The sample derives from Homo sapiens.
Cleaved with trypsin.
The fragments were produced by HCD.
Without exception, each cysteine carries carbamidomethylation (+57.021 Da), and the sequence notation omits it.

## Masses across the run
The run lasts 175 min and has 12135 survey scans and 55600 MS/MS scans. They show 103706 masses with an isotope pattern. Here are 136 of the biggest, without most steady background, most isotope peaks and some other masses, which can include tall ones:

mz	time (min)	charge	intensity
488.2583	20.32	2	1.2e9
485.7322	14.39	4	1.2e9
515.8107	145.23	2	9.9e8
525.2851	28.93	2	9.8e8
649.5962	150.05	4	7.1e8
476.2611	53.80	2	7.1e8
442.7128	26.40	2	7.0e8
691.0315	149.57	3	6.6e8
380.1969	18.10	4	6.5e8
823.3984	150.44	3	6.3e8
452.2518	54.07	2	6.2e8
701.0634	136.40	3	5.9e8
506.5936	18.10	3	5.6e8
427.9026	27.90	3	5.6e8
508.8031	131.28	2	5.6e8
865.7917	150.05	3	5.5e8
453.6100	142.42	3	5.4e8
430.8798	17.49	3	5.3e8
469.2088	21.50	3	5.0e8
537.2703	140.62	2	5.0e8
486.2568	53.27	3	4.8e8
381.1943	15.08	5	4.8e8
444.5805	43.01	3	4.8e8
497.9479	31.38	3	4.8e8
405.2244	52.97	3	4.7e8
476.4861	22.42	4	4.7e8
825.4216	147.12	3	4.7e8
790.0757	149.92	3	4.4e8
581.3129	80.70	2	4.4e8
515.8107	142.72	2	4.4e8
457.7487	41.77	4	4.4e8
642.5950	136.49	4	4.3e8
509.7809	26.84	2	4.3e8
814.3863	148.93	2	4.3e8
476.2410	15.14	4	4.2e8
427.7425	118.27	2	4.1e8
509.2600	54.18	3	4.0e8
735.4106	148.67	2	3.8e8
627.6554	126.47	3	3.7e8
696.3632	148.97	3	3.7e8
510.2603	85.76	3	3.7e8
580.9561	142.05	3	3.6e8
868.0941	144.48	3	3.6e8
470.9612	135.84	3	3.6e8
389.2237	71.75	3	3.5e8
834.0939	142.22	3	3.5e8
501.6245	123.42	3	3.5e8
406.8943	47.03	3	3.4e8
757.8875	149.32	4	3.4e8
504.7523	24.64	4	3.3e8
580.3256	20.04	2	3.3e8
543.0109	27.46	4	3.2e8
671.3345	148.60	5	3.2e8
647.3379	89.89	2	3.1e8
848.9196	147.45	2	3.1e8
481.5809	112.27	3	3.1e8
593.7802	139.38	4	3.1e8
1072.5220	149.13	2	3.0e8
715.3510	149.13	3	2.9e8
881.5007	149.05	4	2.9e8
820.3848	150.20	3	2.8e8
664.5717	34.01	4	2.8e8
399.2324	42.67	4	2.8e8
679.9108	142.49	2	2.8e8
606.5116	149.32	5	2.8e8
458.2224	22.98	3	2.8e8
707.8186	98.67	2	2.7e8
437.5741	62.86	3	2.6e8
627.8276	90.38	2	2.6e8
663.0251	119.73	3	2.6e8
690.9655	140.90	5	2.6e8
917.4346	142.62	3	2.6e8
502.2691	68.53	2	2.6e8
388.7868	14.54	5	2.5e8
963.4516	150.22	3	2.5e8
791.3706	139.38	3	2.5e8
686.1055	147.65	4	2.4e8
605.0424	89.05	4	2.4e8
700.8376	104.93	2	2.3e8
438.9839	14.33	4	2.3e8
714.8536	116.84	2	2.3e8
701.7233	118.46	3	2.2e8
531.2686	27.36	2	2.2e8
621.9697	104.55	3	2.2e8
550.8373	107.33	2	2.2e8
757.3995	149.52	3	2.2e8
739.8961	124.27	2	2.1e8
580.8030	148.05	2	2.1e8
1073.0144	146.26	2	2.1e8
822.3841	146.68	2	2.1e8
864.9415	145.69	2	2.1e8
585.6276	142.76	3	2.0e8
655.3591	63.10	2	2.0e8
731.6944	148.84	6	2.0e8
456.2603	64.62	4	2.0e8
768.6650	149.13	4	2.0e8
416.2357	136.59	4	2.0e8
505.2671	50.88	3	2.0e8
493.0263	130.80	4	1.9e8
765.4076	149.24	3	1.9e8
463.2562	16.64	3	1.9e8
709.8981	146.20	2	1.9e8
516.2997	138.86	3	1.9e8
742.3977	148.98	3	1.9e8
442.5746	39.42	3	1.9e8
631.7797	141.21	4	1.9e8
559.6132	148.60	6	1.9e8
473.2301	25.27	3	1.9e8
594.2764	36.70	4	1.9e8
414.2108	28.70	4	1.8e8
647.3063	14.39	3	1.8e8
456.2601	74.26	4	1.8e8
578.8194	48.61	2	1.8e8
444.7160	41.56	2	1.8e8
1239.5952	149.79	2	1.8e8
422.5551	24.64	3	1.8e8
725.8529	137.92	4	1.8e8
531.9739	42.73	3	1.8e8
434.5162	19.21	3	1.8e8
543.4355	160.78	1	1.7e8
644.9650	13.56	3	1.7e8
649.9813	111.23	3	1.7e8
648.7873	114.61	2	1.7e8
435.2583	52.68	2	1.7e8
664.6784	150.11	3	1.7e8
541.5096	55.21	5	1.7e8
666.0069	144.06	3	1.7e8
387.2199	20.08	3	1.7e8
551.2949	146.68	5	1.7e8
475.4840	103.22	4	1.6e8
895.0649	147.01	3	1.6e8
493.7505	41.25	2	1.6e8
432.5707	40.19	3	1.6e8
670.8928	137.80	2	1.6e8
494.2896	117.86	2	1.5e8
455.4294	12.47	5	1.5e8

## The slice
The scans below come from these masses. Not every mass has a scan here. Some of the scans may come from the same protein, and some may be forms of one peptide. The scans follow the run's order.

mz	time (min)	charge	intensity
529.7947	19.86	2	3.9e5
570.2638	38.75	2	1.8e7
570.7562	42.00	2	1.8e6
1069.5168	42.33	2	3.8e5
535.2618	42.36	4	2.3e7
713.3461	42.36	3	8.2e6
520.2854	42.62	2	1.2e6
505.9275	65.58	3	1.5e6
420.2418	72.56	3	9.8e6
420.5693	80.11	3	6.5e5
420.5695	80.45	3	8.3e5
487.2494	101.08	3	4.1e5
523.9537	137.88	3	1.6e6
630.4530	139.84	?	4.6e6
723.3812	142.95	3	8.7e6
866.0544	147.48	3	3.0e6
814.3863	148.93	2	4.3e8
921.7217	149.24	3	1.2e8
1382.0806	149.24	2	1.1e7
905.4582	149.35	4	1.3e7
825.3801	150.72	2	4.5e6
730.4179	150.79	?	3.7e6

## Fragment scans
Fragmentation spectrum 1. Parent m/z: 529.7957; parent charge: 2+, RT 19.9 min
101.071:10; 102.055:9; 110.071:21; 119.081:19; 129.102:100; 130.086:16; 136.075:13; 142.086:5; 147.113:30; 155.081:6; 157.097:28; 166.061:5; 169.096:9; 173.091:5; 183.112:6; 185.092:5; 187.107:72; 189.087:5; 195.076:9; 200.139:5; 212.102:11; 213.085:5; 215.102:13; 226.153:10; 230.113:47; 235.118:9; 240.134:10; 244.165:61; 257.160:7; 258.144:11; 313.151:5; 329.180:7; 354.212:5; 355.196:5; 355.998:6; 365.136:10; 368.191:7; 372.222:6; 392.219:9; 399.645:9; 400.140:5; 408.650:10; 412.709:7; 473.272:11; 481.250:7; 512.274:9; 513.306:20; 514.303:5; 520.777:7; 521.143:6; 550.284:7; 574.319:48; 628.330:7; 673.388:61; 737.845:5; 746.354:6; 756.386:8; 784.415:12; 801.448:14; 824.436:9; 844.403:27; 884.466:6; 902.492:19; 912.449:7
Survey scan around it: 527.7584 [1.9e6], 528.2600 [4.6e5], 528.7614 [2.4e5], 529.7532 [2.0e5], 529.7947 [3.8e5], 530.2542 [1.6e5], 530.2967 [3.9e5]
Possible identities:
1. GVTQVTTQPK, probability 99%
From: mRNA-capping enzyme (RNGTT, O60942)
What each peak is:
101.071: immonium Q
129.102: a2
130.086: y1-NH3
147.113: y1
157.097: b2
212.102: internal TQ-H2O
226.153: y2-H2O
230.113: internal TQ
240.134: b3-H2O
244.165: y2
258.144: b3
329.180: internal VTQ
354.212: y3-H2O
355.196: y3-NH3
368.191: b4-H2O
372.222: y3
392.219: y7-H2O++
473.272: y4
574.319: y5
673.388: y6
784.415: y7-NH3
801.448: y7
902.492: y8

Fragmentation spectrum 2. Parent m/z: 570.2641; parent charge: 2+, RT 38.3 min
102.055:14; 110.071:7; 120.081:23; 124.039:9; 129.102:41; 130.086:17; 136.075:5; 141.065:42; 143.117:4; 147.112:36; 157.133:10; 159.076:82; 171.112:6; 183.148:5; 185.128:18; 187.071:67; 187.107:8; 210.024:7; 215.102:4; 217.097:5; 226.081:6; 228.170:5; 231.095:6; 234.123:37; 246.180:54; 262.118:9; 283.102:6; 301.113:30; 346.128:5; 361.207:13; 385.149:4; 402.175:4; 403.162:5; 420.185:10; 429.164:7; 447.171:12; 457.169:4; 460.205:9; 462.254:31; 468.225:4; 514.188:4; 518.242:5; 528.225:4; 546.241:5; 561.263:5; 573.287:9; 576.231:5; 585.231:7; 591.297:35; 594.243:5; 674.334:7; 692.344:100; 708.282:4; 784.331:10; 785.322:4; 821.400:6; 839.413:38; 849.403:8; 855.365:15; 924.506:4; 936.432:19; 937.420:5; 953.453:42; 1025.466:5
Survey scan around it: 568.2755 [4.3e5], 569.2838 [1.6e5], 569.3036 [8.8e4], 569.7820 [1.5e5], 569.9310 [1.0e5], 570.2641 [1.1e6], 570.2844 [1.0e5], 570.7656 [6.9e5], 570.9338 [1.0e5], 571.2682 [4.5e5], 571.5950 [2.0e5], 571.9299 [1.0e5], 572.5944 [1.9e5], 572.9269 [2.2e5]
Possible identities:
1. GENFTETDVK, probability 99%
From: Major prion protein (PRNP, P04156)
What each peak is:
102.055: immonium E
120.081: immonium F
129.102: y1-H2O
130.086: y1-NH3
147.112: y1
159.076: a2
187.071: b2
187.107: internal DV-CO
215.102: internal DV
228.170: y2-H2O
231.095: internal TE
234.123: internal NF-CO
246.180: y2
262.118: internal NF
283.102: b3-H2O
301.113: b3
361.207: y3
447.171: internal TETD
462.254: y4
468.225: y8-H2O++
561.263: prec-H2O++
573.287: y5-H2O
591.297: y5
674.334: y6-H2O
692.344: y6
821.400: y7-H2O
839.413: y7
936.432: y8-NH3
953.453: y8

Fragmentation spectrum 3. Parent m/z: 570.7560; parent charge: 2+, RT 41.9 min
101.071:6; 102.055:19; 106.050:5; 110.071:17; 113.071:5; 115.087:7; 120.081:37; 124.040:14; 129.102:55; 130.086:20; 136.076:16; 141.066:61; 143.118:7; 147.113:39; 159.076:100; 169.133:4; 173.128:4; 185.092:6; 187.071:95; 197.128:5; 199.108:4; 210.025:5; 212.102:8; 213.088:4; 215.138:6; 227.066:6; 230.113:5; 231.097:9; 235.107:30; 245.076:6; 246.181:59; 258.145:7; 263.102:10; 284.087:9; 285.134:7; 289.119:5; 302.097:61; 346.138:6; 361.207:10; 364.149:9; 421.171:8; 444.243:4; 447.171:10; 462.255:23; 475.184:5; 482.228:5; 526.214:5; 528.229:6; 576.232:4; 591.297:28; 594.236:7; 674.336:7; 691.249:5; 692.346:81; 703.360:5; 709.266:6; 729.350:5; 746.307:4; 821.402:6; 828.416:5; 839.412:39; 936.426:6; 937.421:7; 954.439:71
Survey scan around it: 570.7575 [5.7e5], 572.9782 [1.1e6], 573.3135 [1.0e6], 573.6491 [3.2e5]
Relative to scan 2, this peptide measures about 0.98 Da heavier. The peaks in common include that scan's b2, y1, y2, y3, y4, y5, y6 and y7. Shifted by that mass: scan 2's b3 to 302.097, y8 to 954.439.
Possible identities:
1. GEN[Deamidated]FTETDVK, probability 99%
From: Major prion protein (PRNP, P04156)
What each peak is:
102.055: immonium E
120.081: immonium F
129.102: y1-H2O
130.086: y1-NH3
147.113: y1
159.076: a2
187.071: b2
213.088: internal TE-H2O
227.066: internal EN[Deamidated]-H2O
231.097: internal TE
235.107: internal N[Deamidated]F-CO
245.076: internal EN[Deamidated]
246.181: y2
263.102: internal N[Deamidated]F
284.087: b3-H2O
302.097: b3
346.138: internal N[Deamidated]FT-H2O
361.207: y3
364.149: internal N[Deamidated]FT
444.243: y4-H2O
447.171: internal TETD
462.255: y4
591.297: y5
674.336: y6-H2O
692.346: y6
821.402: y7-H2O
839.412: y7
936.426: y8-H2O
937.421: y8-NH3
954.439: y8

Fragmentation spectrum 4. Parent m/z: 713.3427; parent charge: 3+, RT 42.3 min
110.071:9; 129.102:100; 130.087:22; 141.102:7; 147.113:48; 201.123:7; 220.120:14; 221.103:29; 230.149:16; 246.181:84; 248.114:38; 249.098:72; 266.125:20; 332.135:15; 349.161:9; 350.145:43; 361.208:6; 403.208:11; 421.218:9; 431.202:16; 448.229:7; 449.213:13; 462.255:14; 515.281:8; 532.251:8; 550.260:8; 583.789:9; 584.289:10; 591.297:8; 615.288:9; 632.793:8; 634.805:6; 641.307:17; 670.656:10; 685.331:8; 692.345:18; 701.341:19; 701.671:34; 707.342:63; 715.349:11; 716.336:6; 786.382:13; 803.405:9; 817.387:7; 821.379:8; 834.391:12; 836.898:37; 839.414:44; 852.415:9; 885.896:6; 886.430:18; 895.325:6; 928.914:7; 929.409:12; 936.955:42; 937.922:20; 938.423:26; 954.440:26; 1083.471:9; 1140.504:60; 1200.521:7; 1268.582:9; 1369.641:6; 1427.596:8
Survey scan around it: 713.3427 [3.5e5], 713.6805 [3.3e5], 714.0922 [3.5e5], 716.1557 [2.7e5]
Relative to scan 3, this peptide measures about 997.51 Da heavier. Shared peaks include scan 3's y1, y2, y3, y4, y5, y6, y7 and y8.
Possible identities:
1. QHTVTTTTKGEN[Deamidated]FTETDVK, probability 99%
From: Major prion protein (PRNP, P04156)
What each peak is:
110.071: immonium H
129.102: y1-H2O
130.087: y1-NH3
147.113: y1
201.123: internal TV
230.149: internal TK
246.181: y2
248.114: b2-H2O
249.098: b2-NH3
266.125: b2
349.161: b3-H2O
350.145: b3-NH3
361.208: y3
448.229: b4-H2O
449.213: b4-NH3
462.255: y4
550.260: b5-NH3
583.789: b11-H2O++
584.289: b11-NH3++
591.297: y5
634.805: y11++
641.307: b12-H2O++
670.656: y18+++
685.331: y12++
692.345: y6
707.342: prec-H2O+++
786.382: y14++
836.898: y15++
839.414: y7
852.415: b8-H2O
886.430: y16++
936.955: y17++
937.922: b17-H2O++
938.423: b17-NH3++
954.440: y8
1083.471: y9
1140.504: y10
1369.641: y12

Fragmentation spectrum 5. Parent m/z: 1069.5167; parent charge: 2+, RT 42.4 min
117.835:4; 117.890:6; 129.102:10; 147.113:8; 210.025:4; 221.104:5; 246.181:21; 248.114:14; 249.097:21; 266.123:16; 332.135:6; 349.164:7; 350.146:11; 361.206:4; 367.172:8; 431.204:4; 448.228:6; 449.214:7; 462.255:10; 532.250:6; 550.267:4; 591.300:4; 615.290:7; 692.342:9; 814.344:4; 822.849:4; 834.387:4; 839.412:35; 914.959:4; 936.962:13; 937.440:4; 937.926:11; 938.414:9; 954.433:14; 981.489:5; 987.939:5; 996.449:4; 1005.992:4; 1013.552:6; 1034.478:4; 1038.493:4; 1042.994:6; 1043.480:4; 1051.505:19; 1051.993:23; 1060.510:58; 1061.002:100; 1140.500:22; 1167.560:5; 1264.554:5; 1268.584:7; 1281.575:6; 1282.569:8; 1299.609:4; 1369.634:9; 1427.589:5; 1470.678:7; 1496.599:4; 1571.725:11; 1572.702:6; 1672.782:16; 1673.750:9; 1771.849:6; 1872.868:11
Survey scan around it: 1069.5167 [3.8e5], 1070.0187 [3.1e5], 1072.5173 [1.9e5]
The same neutral mass as scan 4, in a different charge state and at about the same time. Shared peaks include scan 4's y4, y5, y6, y7, y8, y10, y12 and y17++.
Possible identities:
1. QHTVTTTTKGEN[Deamidated]FTETDVK, probability 99%
From: Major prion protein (PRNP, P04156)
What each peak is:
129.102: y1-H2O
147.113: y1
246.181: y2
248.114: b2-H2O
249.097: b2-NH3
266.123: b2
349.164: b3-H2O
350.146: b3-NH3
361.206: y3
367.172: b3
448.228: b4-H2O
449.214: b4-NH3
462.255: y4
550.267: b5-NH3
591.300: y5
692.342: y6
839.412: y7
936.962: y17++
937.926: b17-H2O++
938.414: b17-NH3++
954.433: y8
981.489: b9-NH3
987.939: b18-NH3++
996.449: b18++
1060.510: prec-H2O++
1061.002: prec-NH3++
1140.500: y10
1167.560: b11-NH3
1268.584: y11
1281.575: b12-H2O
1282.569: b12-NH3
1299.609: b12
1369.634: y12
1470.678: y13
1571.725: y14
1672.782: y15
1771.849: y16
1872.868: y17

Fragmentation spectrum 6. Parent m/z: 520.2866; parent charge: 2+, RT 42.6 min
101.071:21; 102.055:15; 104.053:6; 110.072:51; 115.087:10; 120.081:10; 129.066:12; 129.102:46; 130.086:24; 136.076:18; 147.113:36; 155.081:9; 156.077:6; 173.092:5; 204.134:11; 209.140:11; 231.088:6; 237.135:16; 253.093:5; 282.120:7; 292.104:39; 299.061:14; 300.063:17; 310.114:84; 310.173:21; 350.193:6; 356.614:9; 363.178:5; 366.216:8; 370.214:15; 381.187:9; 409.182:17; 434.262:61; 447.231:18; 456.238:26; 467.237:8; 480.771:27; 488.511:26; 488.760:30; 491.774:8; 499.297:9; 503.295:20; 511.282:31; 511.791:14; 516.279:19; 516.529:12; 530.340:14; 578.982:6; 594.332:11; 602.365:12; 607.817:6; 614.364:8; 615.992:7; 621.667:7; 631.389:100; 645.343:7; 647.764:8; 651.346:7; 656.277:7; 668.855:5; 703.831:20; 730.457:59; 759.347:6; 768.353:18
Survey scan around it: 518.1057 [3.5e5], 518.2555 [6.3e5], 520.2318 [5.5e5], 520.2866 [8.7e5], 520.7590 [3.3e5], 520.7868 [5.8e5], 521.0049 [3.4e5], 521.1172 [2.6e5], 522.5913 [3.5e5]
Possible identities:
1. GDHVTNLRK, probability 99%
From: Ferritin heavy chain (FTH1, P02794)
What each peak is:
110.072: immonium H
129.102: y1-H2O
130.086: y1-NH3
147.113: y1
209.140: internal HV-CO
237.135: internal HV
253.093: internal DH
282.120: a3
292.104: b3-H2O
310.114: b3
381.187: a4
409.182: b4
434.262: y7++
447.231: b8++
491.774: y8++
511.282: prec-H2O++
530.340: y4
614.364: y5-NH3
631.389: y5
730.457: y6

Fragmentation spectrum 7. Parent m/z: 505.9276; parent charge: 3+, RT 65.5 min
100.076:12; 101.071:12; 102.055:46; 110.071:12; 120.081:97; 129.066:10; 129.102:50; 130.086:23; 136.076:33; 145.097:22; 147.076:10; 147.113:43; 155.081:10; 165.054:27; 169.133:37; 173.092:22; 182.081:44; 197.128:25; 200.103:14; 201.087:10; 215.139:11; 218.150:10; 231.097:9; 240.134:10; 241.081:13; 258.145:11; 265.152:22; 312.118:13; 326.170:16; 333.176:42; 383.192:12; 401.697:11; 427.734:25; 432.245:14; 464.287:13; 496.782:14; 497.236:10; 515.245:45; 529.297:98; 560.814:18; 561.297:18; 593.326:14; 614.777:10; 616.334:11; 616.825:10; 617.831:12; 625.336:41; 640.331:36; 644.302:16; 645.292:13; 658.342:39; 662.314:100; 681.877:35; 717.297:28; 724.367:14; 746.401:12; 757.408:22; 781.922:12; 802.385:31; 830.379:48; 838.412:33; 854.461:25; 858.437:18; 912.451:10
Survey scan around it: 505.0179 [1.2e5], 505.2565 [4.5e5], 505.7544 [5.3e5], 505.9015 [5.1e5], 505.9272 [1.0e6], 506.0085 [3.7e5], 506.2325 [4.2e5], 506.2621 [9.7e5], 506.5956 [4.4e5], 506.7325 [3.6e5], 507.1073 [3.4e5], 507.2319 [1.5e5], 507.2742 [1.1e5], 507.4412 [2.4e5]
Possible identities:
1. KEQEFPVEPVGEK, probability 99%
From: Rho-associated protein kinase 2 (ROCK2, O75116)
What each peak is:
101.071: immonium Q
102.055: immonium E
120.081: immonium F
129.102: y1-H2O
130.086: y1-NH3
147.113: y1
169.133: internal PV-CO
197.128: internal PV
240.134: b2-H2O
258.145: b2
265.152: y5++
326.170: internal PVE
333.176: y3
383.192: internal EPVG
427.734: y8++
432.245: y4
497.236: b4-H2O
515.245: b4
529.297: y5
640.331: y6-H2O
644.302: b5-H2O
645.292: b5-NH3
658.342: y6
662.314: b5
757.408: y7
854.461: y8
858.437: b7

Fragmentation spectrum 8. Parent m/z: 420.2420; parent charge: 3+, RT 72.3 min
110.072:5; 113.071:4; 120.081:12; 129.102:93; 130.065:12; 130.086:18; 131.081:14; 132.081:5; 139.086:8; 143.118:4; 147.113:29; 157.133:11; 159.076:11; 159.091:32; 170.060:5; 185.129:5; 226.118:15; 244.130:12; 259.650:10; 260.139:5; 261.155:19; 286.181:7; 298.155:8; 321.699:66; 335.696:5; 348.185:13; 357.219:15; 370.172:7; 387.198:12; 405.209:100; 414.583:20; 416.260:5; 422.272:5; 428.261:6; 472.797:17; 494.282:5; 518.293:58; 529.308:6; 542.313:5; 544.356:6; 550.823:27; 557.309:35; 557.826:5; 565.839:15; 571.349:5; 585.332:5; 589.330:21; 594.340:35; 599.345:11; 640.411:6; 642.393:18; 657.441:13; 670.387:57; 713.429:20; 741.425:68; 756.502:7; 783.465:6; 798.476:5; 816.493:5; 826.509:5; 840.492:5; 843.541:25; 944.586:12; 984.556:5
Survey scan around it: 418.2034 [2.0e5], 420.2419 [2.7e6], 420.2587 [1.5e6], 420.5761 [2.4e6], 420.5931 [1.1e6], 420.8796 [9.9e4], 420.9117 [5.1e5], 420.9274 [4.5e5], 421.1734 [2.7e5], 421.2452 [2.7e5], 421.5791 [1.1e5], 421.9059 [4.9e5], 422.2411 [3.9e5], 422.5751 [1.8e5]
Possible identities:
1. ASLRELALGSNK, probability 99%
From: Ribonuclease inhibitor (RNH1, P13489)
What each peak is:
129.102: y1-H2O
130.086: y1-NH3
131.081: y2++
147.113: y1
157.133: internal LA-CO
159.076: b2
185.129: internal LA
244.130: y2-NH3
259.650: y5++
261.155: y2
335.696: b6++
348.185: y3
387.198: y4-H2O
405.209: y4
428.261: b4
494.282: y9++
518.293: y5
529.308: a5
542.313: y10-NH3++
550.823: y10++
557.309: b5
585.332: y11-H2O++
589.330: y6
594.340: y11++
642.393: a6
670.387: b6
713.429: a7
741.425: b7
Likely co-fragmented peptide: KWTSVIRLQK, charge 3, m/z 420.26; its peaks: y4 544.356, y5 657.441, y7 843.541, y8 944.586

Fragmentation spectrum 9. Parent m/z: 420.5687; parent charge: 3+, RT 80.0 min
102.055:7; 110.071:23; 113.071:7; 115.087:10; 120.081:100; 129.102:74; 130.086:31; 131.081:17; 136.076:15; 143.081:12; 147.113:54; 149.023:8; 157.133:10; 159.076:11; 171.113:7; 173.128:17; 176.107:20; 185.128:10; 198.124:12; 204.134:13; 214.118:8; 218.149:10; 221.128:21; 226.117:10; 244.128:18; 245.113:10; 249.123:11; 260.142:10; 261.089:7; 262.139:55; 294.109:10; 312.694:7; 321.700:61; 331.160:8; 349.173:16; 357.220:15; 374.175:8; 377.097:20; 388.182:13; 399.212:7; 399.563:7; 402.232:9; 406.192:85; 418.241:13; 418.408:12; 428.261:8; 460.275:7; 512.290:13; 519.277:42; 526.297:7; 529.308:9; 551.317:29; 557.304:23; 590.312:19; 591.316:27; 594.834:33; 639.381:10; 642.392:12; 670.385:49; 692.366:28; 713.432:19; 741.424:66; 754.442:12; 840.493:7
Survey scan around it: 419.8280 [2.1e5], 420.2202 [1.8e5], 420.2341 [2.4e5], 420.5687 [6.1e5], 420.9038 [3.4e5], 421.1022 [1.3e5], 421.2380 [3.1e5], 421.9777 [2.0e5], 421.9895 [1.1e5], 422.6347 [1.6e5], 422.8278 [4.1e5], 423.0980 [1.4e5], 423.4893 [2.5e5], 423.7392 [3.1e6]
Relative to scan 8, this peptide measures about 0.98 Da heavier. Shared peaks include scan 8's b2, b4, b5, b6, b7 and y1. Shifted by that mass, divided by the ion's charge: scan 8's y2 to 262.139, y3 to 349.173, y4 to 406.192, y5 to 519.277, y5++ to 260.142.
Possible identities:
1. ASLRELALGSN[Deamidated]K, probability 99%
From: Ribonuclease inhibitor (RNH1, P13489)
What each peak is:
102.055: immonium E
129.102: y1-H2O
130.086: y1-NH3
131.081: a2
147.113: y1
157.133: internal LA-CO
159.076: b2
171.113: internal LG
185.128: internal LA
244.128: y2-H2O
245.113: y2-NH3
260.142: y5++
262.139: y2
331.160: y3-H2O
349.173: y3
388.182: y4-H2O
406.192: y4
428.261: b4
519.277: y5
529.308: a5
551.317: y10++
557.304: b5
590.312: y6
594.834: y11++
642.392: a6
670.385: b6
713.432: a7
741.424: b7

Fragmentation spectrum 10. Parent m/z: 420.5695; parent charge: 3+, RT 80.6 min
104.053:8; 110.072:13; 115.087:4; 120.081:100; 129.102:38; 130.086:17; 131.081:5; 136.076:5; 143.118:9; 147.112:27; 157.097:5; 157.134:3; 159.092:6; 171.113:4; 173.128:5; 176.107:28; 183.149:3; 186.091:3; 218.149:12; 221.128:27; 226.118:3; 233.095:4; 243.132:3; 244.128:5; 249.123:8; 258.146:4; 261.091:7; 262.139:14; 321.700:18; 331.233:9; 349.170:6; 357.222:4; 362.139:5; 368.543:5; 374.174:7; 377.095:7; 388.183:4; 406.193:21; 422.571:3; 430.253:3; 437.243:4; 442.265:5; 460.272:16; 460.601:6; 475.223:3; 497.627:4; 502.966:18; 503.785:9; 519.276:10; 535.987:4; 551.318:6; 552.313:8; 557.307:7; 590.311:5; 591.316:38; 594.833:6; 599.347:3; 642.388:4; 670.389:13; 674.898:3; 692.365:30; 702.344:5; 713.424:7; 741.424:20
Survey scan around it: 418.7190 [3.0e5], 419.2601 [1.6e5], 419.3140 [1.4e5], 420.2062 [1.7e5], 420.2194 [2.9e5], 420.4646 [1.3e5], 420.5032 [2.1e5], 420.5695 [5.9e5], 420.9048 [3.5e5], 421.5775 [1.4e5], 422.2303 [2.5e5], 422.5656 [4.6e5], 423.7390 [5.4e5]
Same precursor as scan 9. Recurring here: that scan's y1, y2, y3, y4, y5, y6, y10++ and y11++.
Possible identities:
1. ASLRELALGSN[Deamidated]K, probability 99%
From: Ribonuclease inhibitor (RNH1, P13489)
What each peak is:
129.102: y1-H2O
130.086: y1-NH3
131.081: a2
147.112: y1
244.128: y2-H2O
258.146: internal LGS
262.139: y2
349.170: y3
357.222: internal SLR
388.183: y4-H2O
406.193: y4
519.276: y5
551.318: y10++
557.307: b5
590.311: y6
594.833: y11++
642.388: a6
670.389: b6
713.424: a7
741.424: b7

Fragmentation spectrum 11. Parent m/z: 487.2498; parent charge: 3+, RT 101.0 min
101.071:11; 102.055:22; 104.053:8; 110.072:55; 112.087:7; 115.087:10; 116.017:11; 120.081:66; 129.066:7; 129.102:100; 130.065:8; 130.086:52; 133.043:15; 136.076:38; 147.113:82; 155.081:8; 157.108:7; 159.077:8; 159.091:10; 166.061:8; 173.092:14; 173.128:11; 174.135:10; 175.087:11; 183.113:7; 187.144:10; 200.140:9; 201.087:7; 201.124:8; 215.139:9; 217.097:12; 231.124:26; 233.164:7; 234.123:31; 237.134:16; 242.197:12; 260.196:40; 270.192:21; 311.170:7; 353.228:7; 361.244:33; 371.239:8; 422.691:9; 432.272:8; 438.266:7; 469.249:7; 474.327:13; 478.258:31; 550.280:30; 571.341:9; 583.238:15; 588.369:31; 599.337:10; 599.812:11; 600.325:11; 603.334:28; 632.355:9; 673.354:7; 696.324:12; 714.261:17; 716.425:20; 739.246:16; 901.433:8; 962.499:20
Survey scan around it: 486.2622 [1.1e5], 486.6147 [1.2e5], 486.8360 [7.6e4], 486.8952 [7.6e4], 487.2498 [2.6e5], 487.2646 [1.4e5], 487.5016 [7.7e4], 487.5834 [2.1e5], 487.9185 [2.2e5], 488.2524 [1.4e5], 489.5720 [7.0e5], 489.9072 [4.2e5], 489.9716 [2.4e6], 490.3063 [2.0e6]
Possible identities:
1. NFVHDCVNITIK, probability 99%
From: Major prion protein (PRNP, P04156)
What each peak is:
110.072: immonium H
120.081: immonium F
129.102: y1-H2O
130.086: y1-NH3
133.043: immonium C(cam)
147.113: y1
187.144: internal IT-CO
215.139: internal IT
234.123: a2
237.134: internal VH
260.196: y2
361.244: y3
474.327: y4
550.280: y9++
571.341: y5-NH3
588.369: y5
599.812: y10++
673.354: y11++
962.499: y8

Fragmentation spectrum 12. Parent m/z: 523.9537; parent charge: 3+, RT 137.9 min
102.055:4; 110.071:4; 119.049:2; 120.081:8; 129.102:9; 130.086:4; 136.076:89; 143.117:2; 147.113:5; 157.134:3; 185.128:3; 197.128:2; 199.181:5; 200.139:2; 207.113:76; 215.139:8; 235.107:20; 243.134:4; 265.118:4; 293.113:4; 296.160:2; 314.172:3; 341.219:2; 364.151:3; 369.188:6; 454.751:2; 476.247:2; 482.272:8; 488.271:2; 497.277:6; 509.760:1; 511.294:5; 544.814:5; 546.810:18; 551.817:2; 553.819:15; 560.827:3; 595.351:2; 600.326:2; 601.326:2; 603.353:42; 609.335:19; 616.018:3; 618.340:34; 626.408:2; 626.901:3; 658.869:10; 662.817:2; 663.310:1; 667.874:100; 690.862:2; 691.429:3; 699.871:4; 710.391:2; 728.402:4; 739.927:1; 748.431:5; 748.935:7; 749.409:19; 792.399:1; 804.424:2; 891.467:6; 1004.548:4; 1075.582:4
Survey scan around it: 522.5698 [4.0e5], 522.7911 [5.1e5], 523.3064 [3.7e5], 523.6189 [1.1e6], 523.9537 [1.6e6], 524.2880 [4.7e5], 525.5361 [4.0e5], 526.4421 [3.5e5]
Possible identities:
1. AYELALYLRRSDV picked at isotope +1, probability 99%
From: Isoform IIb of Profilin-2 (PFN2, P35080-2)
What each peak is:
102.055: immonium E
136.076: immonium Y
157.134: internal LA-CO
185.128: internal LA
207.113: a2
215.139: internal EL-CO
235.107: b2
243.134: internal EL
265.118: internal YE-CO
293.113: internal YE
296.160: internal ELA-H2O
314.172: internal ELA
364.151: b3
454.751: y7++
476.247: y4
511.294: y8++
546.810: y9++
603.353: y10++
658.869: y11-H2O++
667.874: y11++
728.402: y6-NH3
749.409: y12++
891.467: y7-NH3
1004.548: y8-NH3

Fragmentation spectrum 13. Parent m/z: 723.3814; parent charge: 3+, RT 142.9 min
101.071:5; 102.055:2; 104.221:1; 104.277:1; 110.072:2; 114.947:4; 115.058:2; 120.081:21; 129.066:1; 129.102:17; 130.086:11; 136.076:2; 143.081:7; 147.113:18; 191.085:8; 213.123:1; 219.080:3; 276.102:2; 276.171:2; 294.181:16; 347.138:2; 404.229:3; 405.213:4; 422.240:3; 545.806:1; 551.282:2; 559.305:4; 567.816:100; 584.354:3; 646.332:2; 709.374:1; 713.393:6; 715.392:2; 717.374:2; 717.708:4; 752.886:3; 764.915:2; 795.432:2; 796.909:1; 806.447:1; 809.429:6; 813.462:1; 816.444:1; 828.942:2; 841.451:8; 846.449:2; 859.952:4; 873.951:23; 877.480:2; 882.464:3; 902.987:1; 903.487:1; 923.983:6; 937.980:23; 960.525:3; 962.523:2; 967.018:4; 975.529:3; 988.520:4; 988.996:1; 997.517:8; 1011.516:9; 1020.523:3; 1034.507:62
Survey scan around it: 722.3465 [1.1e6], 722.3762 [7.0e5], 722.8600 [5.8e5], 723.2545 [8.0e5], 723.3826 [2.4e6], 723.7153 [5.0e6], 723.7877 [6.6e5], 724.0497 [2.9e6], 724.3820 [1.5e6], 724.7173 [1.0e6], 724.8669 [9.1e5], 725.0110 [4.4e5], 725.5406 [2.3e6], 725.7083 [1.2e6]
Possible identities:
1. SMGAIVRGFDTRAAALEQFK, probability 99%
From: NAD(P) transhydrogenase, mitochondrial (NNT, Q13423)
What each peak is:
101.071: immonium Q
102.055: immonium E
120.081: immonium F
129.066: internal GA
129.102: y1-H2O
130.086: y1-NH3
143.081: internal AA
147.113: y1
191.085: a2
219.080: b2
276.102: b3
276.171: y2-H2O
294.181: y2
347.138: b4
404.229: y3-H2O
405.213: y3-NH3
422.240: y3
551.282: y4
559.305: y10-NH3++
567.816: y10++
646.332: b12++
715.392: b7
717.374: b14++
717.708: prec-NH3+++
752.886: b15++
796.909: y14-NH3++
806.447: y7
809.429: b16++
846.449: y15-NH3++
873.951: b17++
877.480: y8
902.987: y16-NH3++
903.487: y16-NH3++ isotope
937.980: b18++
967.018: y18-NH3++
975.529: y18++
1011.516: b19++
1034.507: b10

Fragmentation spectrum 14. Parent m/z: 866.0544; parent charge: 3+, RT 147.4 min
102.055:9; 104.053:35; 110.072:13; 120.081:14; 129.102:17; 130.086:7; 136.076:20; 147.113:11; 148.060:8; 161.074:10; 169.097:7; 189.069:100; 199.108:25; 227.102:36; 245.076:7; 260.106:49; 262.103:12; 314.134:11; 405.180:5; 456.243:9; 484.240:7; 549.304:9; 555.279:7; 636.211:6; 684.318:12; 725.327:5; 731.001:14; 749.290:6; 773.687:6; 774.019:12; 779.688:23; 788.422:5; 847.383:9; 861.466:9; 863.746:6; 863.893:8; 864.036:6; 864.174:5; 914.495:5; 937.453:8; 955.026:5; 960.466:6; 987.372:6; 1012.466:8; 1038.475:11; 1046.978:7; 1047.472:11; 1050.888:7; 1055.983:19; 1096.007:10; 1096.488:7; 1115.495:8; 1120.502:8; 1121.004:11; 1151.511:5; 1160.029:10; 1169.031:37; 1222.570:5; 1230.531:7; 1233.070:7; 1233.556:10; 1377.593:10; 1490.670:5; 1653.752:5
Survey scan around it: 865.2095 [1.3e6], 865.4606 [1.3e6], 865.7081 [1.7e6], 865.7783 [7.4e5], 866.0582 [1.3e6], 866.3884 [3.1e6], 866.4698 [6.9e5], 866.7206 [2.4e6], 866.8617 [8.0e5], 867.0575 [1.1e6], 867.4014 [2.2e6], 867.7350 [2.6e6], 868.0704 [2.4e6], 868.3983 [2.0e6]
Possible identities:
1. MGAPESGLAEYLFDKHTLGDSDNE, probability 99%
From: Ferritin heavy chain (FTH1, P02794)
What each peak is:
102.055: immonium E
104.053: immonium M
110.072: immonium H
120.081: immonium F
136.076: immonium Y
148.060: y1
161.074: a2
169.097: internal AP
189.069: b2
199.108: internal PE-CO
227.102: internal PE
245.076: y2-NH3
260.106: b3
262.103: y2
314.134: internal PES
484.240: internal PESGL
555.279: internal PESGLA
636.211: y6
725.327: b8-H2O
749.290: y7
779.688: y21+++
1012.466: y18++
1046.978: y19-H2O++
1047.472: y19-NH3++
1055.983: y19++
1115.495: y10
1120.502: y20++
1121.004: y20++ isotope
1160.029: y21-H2O++
1169.031: y21++
1230.531: y11
1233.070: y23++
1377.593: y12
1490.670: y13
1653.752: y14

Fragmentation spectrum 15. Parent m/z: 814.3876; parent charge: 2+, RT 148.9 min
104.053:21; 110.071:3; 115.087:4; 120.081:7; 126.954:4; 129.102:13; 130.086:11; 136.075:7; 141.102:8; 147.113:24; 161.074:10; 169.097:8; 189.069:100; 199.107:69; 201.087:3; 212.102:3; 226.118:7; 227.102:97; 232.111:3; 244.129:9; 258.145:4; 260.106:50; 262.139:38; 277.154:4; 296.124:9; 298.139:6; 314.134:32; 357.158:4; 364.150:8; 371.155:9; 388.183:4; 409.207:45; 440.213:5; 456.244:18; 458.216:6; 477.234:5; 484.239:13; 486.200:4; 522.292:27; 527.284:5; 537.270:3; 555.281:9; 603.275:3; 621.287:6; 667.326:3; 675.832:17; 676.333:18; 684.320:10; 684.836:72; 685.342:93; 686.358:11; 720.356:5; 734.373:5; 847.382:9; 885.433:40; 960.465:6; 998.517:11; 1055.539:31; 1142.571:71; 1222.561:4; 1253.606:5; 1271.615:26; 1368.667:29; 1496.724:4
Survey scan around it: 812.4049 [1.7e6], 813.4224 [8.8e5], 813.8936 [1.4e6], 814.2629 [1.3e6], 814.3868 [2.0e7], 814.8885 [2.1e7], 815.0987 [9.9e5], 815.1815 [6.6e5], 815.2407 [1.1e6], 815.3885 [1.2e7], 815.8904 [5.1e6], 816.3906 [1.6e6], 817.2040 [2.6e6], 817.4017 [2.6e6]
Compared with scan 14, the neutral mass is about 968.38 Da lighter. Recurring here: scan 14's b2 and b3. Shifted by that mass, divided by the ion's charge: that scan's y10 to 147.113 (y1 here), y12 to 409.207 (y3 here), y13 to 522.292 (y4 here), y21++ to 684.836 (y12++ here).
Possible identities:
1. MGAPESGLAEYLFDK, probability 99%
From: Ferritin heavy chain (FTH1, P02794)
What each peak is:
104.053: immonium M
120.081: immonium F
129.102: y1-H2O
130.086: y1-NH3
136.075: immonium Y
141.102: internal AP-CO
147.113: y1
161.074: a2
169.097: internal AP
189.069: b2
199.107: internal PE-CO
201.087: internal AE
226.118: internal GAP
227.102: internal PE
232.111: a3
244.129: y2-H2O
258.145: internal SGL
260.106: b3
262.139: y2
277.154: internal YL
296.124: internal PES-H2O
298.139: internal APE
314.134: internal PES
357.158: b4
364.150: internal AEY
371.155: internal PESG
409.207: y3
477.234: internal LAEY
484.239: internal PESGL
486.200: b5
522.292: y4
675.832: y12-H2O++
676.333: y12-H2O++ isotope
684.836: y12++
685.342: y12++ isotope
720.356: y13++
885.433: y7
998.517: y8
1055.539: y9
1142.571: y10
1253.606: y11-H2O
1271.615: y11
1368.667: y12
1496.724: y14

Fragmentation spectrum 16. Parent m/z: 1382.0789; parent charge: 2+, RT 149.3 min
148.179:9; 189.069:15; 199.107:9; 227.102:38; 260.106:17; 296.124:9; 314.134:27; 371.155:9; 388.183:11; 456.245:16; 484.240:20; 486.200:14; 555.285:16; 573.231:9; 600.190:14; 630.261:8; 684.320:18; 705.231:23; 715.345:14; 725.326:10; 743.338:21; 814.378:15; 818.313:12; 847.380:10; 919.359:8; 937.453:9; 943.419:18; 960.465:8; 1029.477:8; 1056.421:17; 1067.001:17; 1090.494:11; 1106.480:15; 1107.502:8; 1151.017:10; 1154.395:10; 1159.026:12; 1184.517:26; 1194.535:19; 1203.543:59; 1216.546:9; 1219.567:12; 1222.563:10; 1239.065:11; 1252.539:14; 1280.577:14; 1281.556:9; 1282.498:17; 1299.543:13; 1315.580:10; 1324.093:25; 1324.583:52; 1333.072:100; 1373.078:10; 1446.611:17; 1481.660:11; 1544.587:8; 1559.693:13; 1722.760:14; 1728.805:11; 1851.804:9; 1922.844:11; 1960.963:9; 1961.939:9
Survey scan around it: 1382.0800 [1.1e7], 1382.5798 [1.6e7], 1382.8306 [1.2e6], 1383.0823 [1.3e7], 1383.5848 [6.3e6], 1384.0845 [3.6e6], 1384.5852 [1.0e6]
Against scan 14, the neutral mass is about 167.00 Da heavier. Recurring here: that scan's b2 and b3. Shifted by that mass, divided by the ion's charge: that scan's y10 to 1282.498 (y11 here), y12 to 1544.587 (y13 here), y21++ to 1252.539 (y22++ here).
Possible identities:
1. MGAPESGLAEYLFDKHTLGDS[Phospho]DNES, probability 95%
From: Ferritin heavy chain (FTH1, P02794)
What each peak is:
189.069: b2
199.107: internal PE-CO
227.102: internal PE
260.106: b3
296.124: internal PES-H2O
314.134: internal PES
371.155: internal PESG
484.240: internal PESGL
486.200: b5
573.231: b6
630.261: b7
705.231: y7-H3PO4
715.345: a8
725.326: b8-H2O
743.338: b8
814.378: b9
818.313: y8-H3PO4
919.359: y9-H3PO4
943.419: b10
1056.421: y10-H3PO4
1067.001: b20++
1090.494: y20-H3PO4++
1106.480: b11
1154.395: y10
1159.026: b22-H3PO4++
1184.517: y11-H3PO4
1203.543: y22-H3PO4++
1219.567: b12
1239.065: y23-H3PO4++
1252.539: y22++
1280.577: b24-H3PO4++
1282.498: y11
1299.543: y12-H3PO4
1373.078: prec-H2O++
1446.611: y13-H3PO4
1481.660: b14
1544.587: y13
1559.693: y14-H3PO4
1722.760: y15-H3PO4
1728.805: b16-H2O
1851.804: y16-H3PO4
1922.844: y17-H3PO4
1960.963: b18

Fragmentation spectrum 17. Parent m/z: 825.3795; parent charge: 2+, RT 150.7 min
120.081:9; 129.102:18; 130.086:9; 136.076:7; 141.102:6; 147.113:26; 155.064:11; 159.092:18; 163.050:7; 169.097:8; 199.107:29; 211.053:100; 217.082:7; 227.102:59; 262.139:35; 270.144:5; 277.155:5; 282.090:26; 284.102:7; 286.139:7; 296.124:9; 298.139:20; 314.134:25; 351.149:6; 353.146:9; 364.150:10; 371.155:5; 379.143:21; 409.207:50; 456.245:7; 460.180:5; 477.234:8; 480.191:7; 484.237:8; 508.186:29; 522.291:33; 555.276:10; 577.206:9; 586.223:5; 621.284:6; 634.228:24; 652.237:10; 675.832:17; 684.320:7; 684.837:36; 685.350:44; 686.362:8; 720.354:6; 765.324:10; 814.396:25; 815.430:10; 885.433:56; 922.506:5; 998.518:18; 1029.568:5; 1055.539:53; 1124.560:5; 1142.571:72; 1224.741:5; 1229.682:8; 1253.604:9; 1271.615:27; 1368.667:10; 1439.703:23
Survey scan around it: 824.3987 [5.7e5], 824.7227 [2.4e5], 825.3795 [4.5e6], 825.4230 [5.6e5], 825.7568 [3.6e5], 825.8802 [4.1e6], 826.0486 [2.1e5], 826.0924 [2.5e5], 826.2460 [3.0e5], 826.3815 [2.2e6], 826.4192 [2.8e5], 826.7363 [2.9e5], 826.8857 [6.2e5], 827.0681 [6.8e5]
Possible identities: no confident match

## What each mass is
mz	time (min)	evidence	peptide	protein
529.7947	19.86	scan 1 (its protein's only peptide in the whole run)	GVTQVTTQPK	RNGTT (rests on one peptide)
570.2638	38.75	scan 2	GENFTETDVK	PRNP
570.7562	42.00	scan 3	GEN[Deamidated]FTETDVK	PRNP
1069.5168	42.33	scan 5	QHTVTTTTKGEN[Deamidated]FTETDVK	PRNP
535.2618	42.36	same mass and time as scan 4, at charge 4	QHTVTTTTKGEN[Deamidated]FTETDVK	PRNP
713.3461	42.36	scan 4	QHTVTTTTKGEN[Deamidated]FTETDVK	PRNP
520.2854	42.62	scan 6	GDHVTNLRK	FTH1
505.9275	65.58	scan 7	KEQEFPVEPVGEK	ROCK2
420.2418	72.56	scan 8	ASLRELALGSNK	RNH1
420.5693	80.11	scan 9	ASLRELALGSN[Deamidated]K	RNH1
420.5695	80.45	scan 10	ASLRELALGSN[Deamidated]K	RNH1
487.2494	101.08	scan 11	NFVHDCVNITIK	PRNP
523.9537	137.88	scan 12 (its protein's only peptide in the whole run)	AYELALYLRRSDV picked at isotope +1	PFN2 (rests on one peptide)
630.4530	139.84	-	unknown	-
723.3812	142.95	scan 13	SMGAIVRGFDTRAAALEQFK	NNT
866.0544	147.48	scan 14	MGAPESGLAEYLFDKHTLGDSDNE	FTH1
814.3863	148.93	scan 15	MGAPESGLAEYLFDK	FTH1
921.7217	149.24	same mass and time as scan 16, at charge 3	MGAPESGLAEYLFDKHTLGDS[Phospho]DNES	FTH1
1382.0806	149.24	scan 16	MGAPESGLAEYLFDKHTLGDS[Phospho]DNES	FTH1
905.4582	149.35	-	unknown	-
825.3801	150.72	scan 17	unknown	-
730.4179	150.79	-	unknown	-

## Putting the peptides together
- Scans 2, 3, 4, 5 and 11: 3 peptides of Major prion protein (PRNP, P04156). These scans cover residues 174-204 of its 253 residues.
- Scans 6, 14, 15 and 16: 4 peptides of Ferritin heavy chain (FTH1, P02794). These scans cover residues 150-183 of its 183 residues.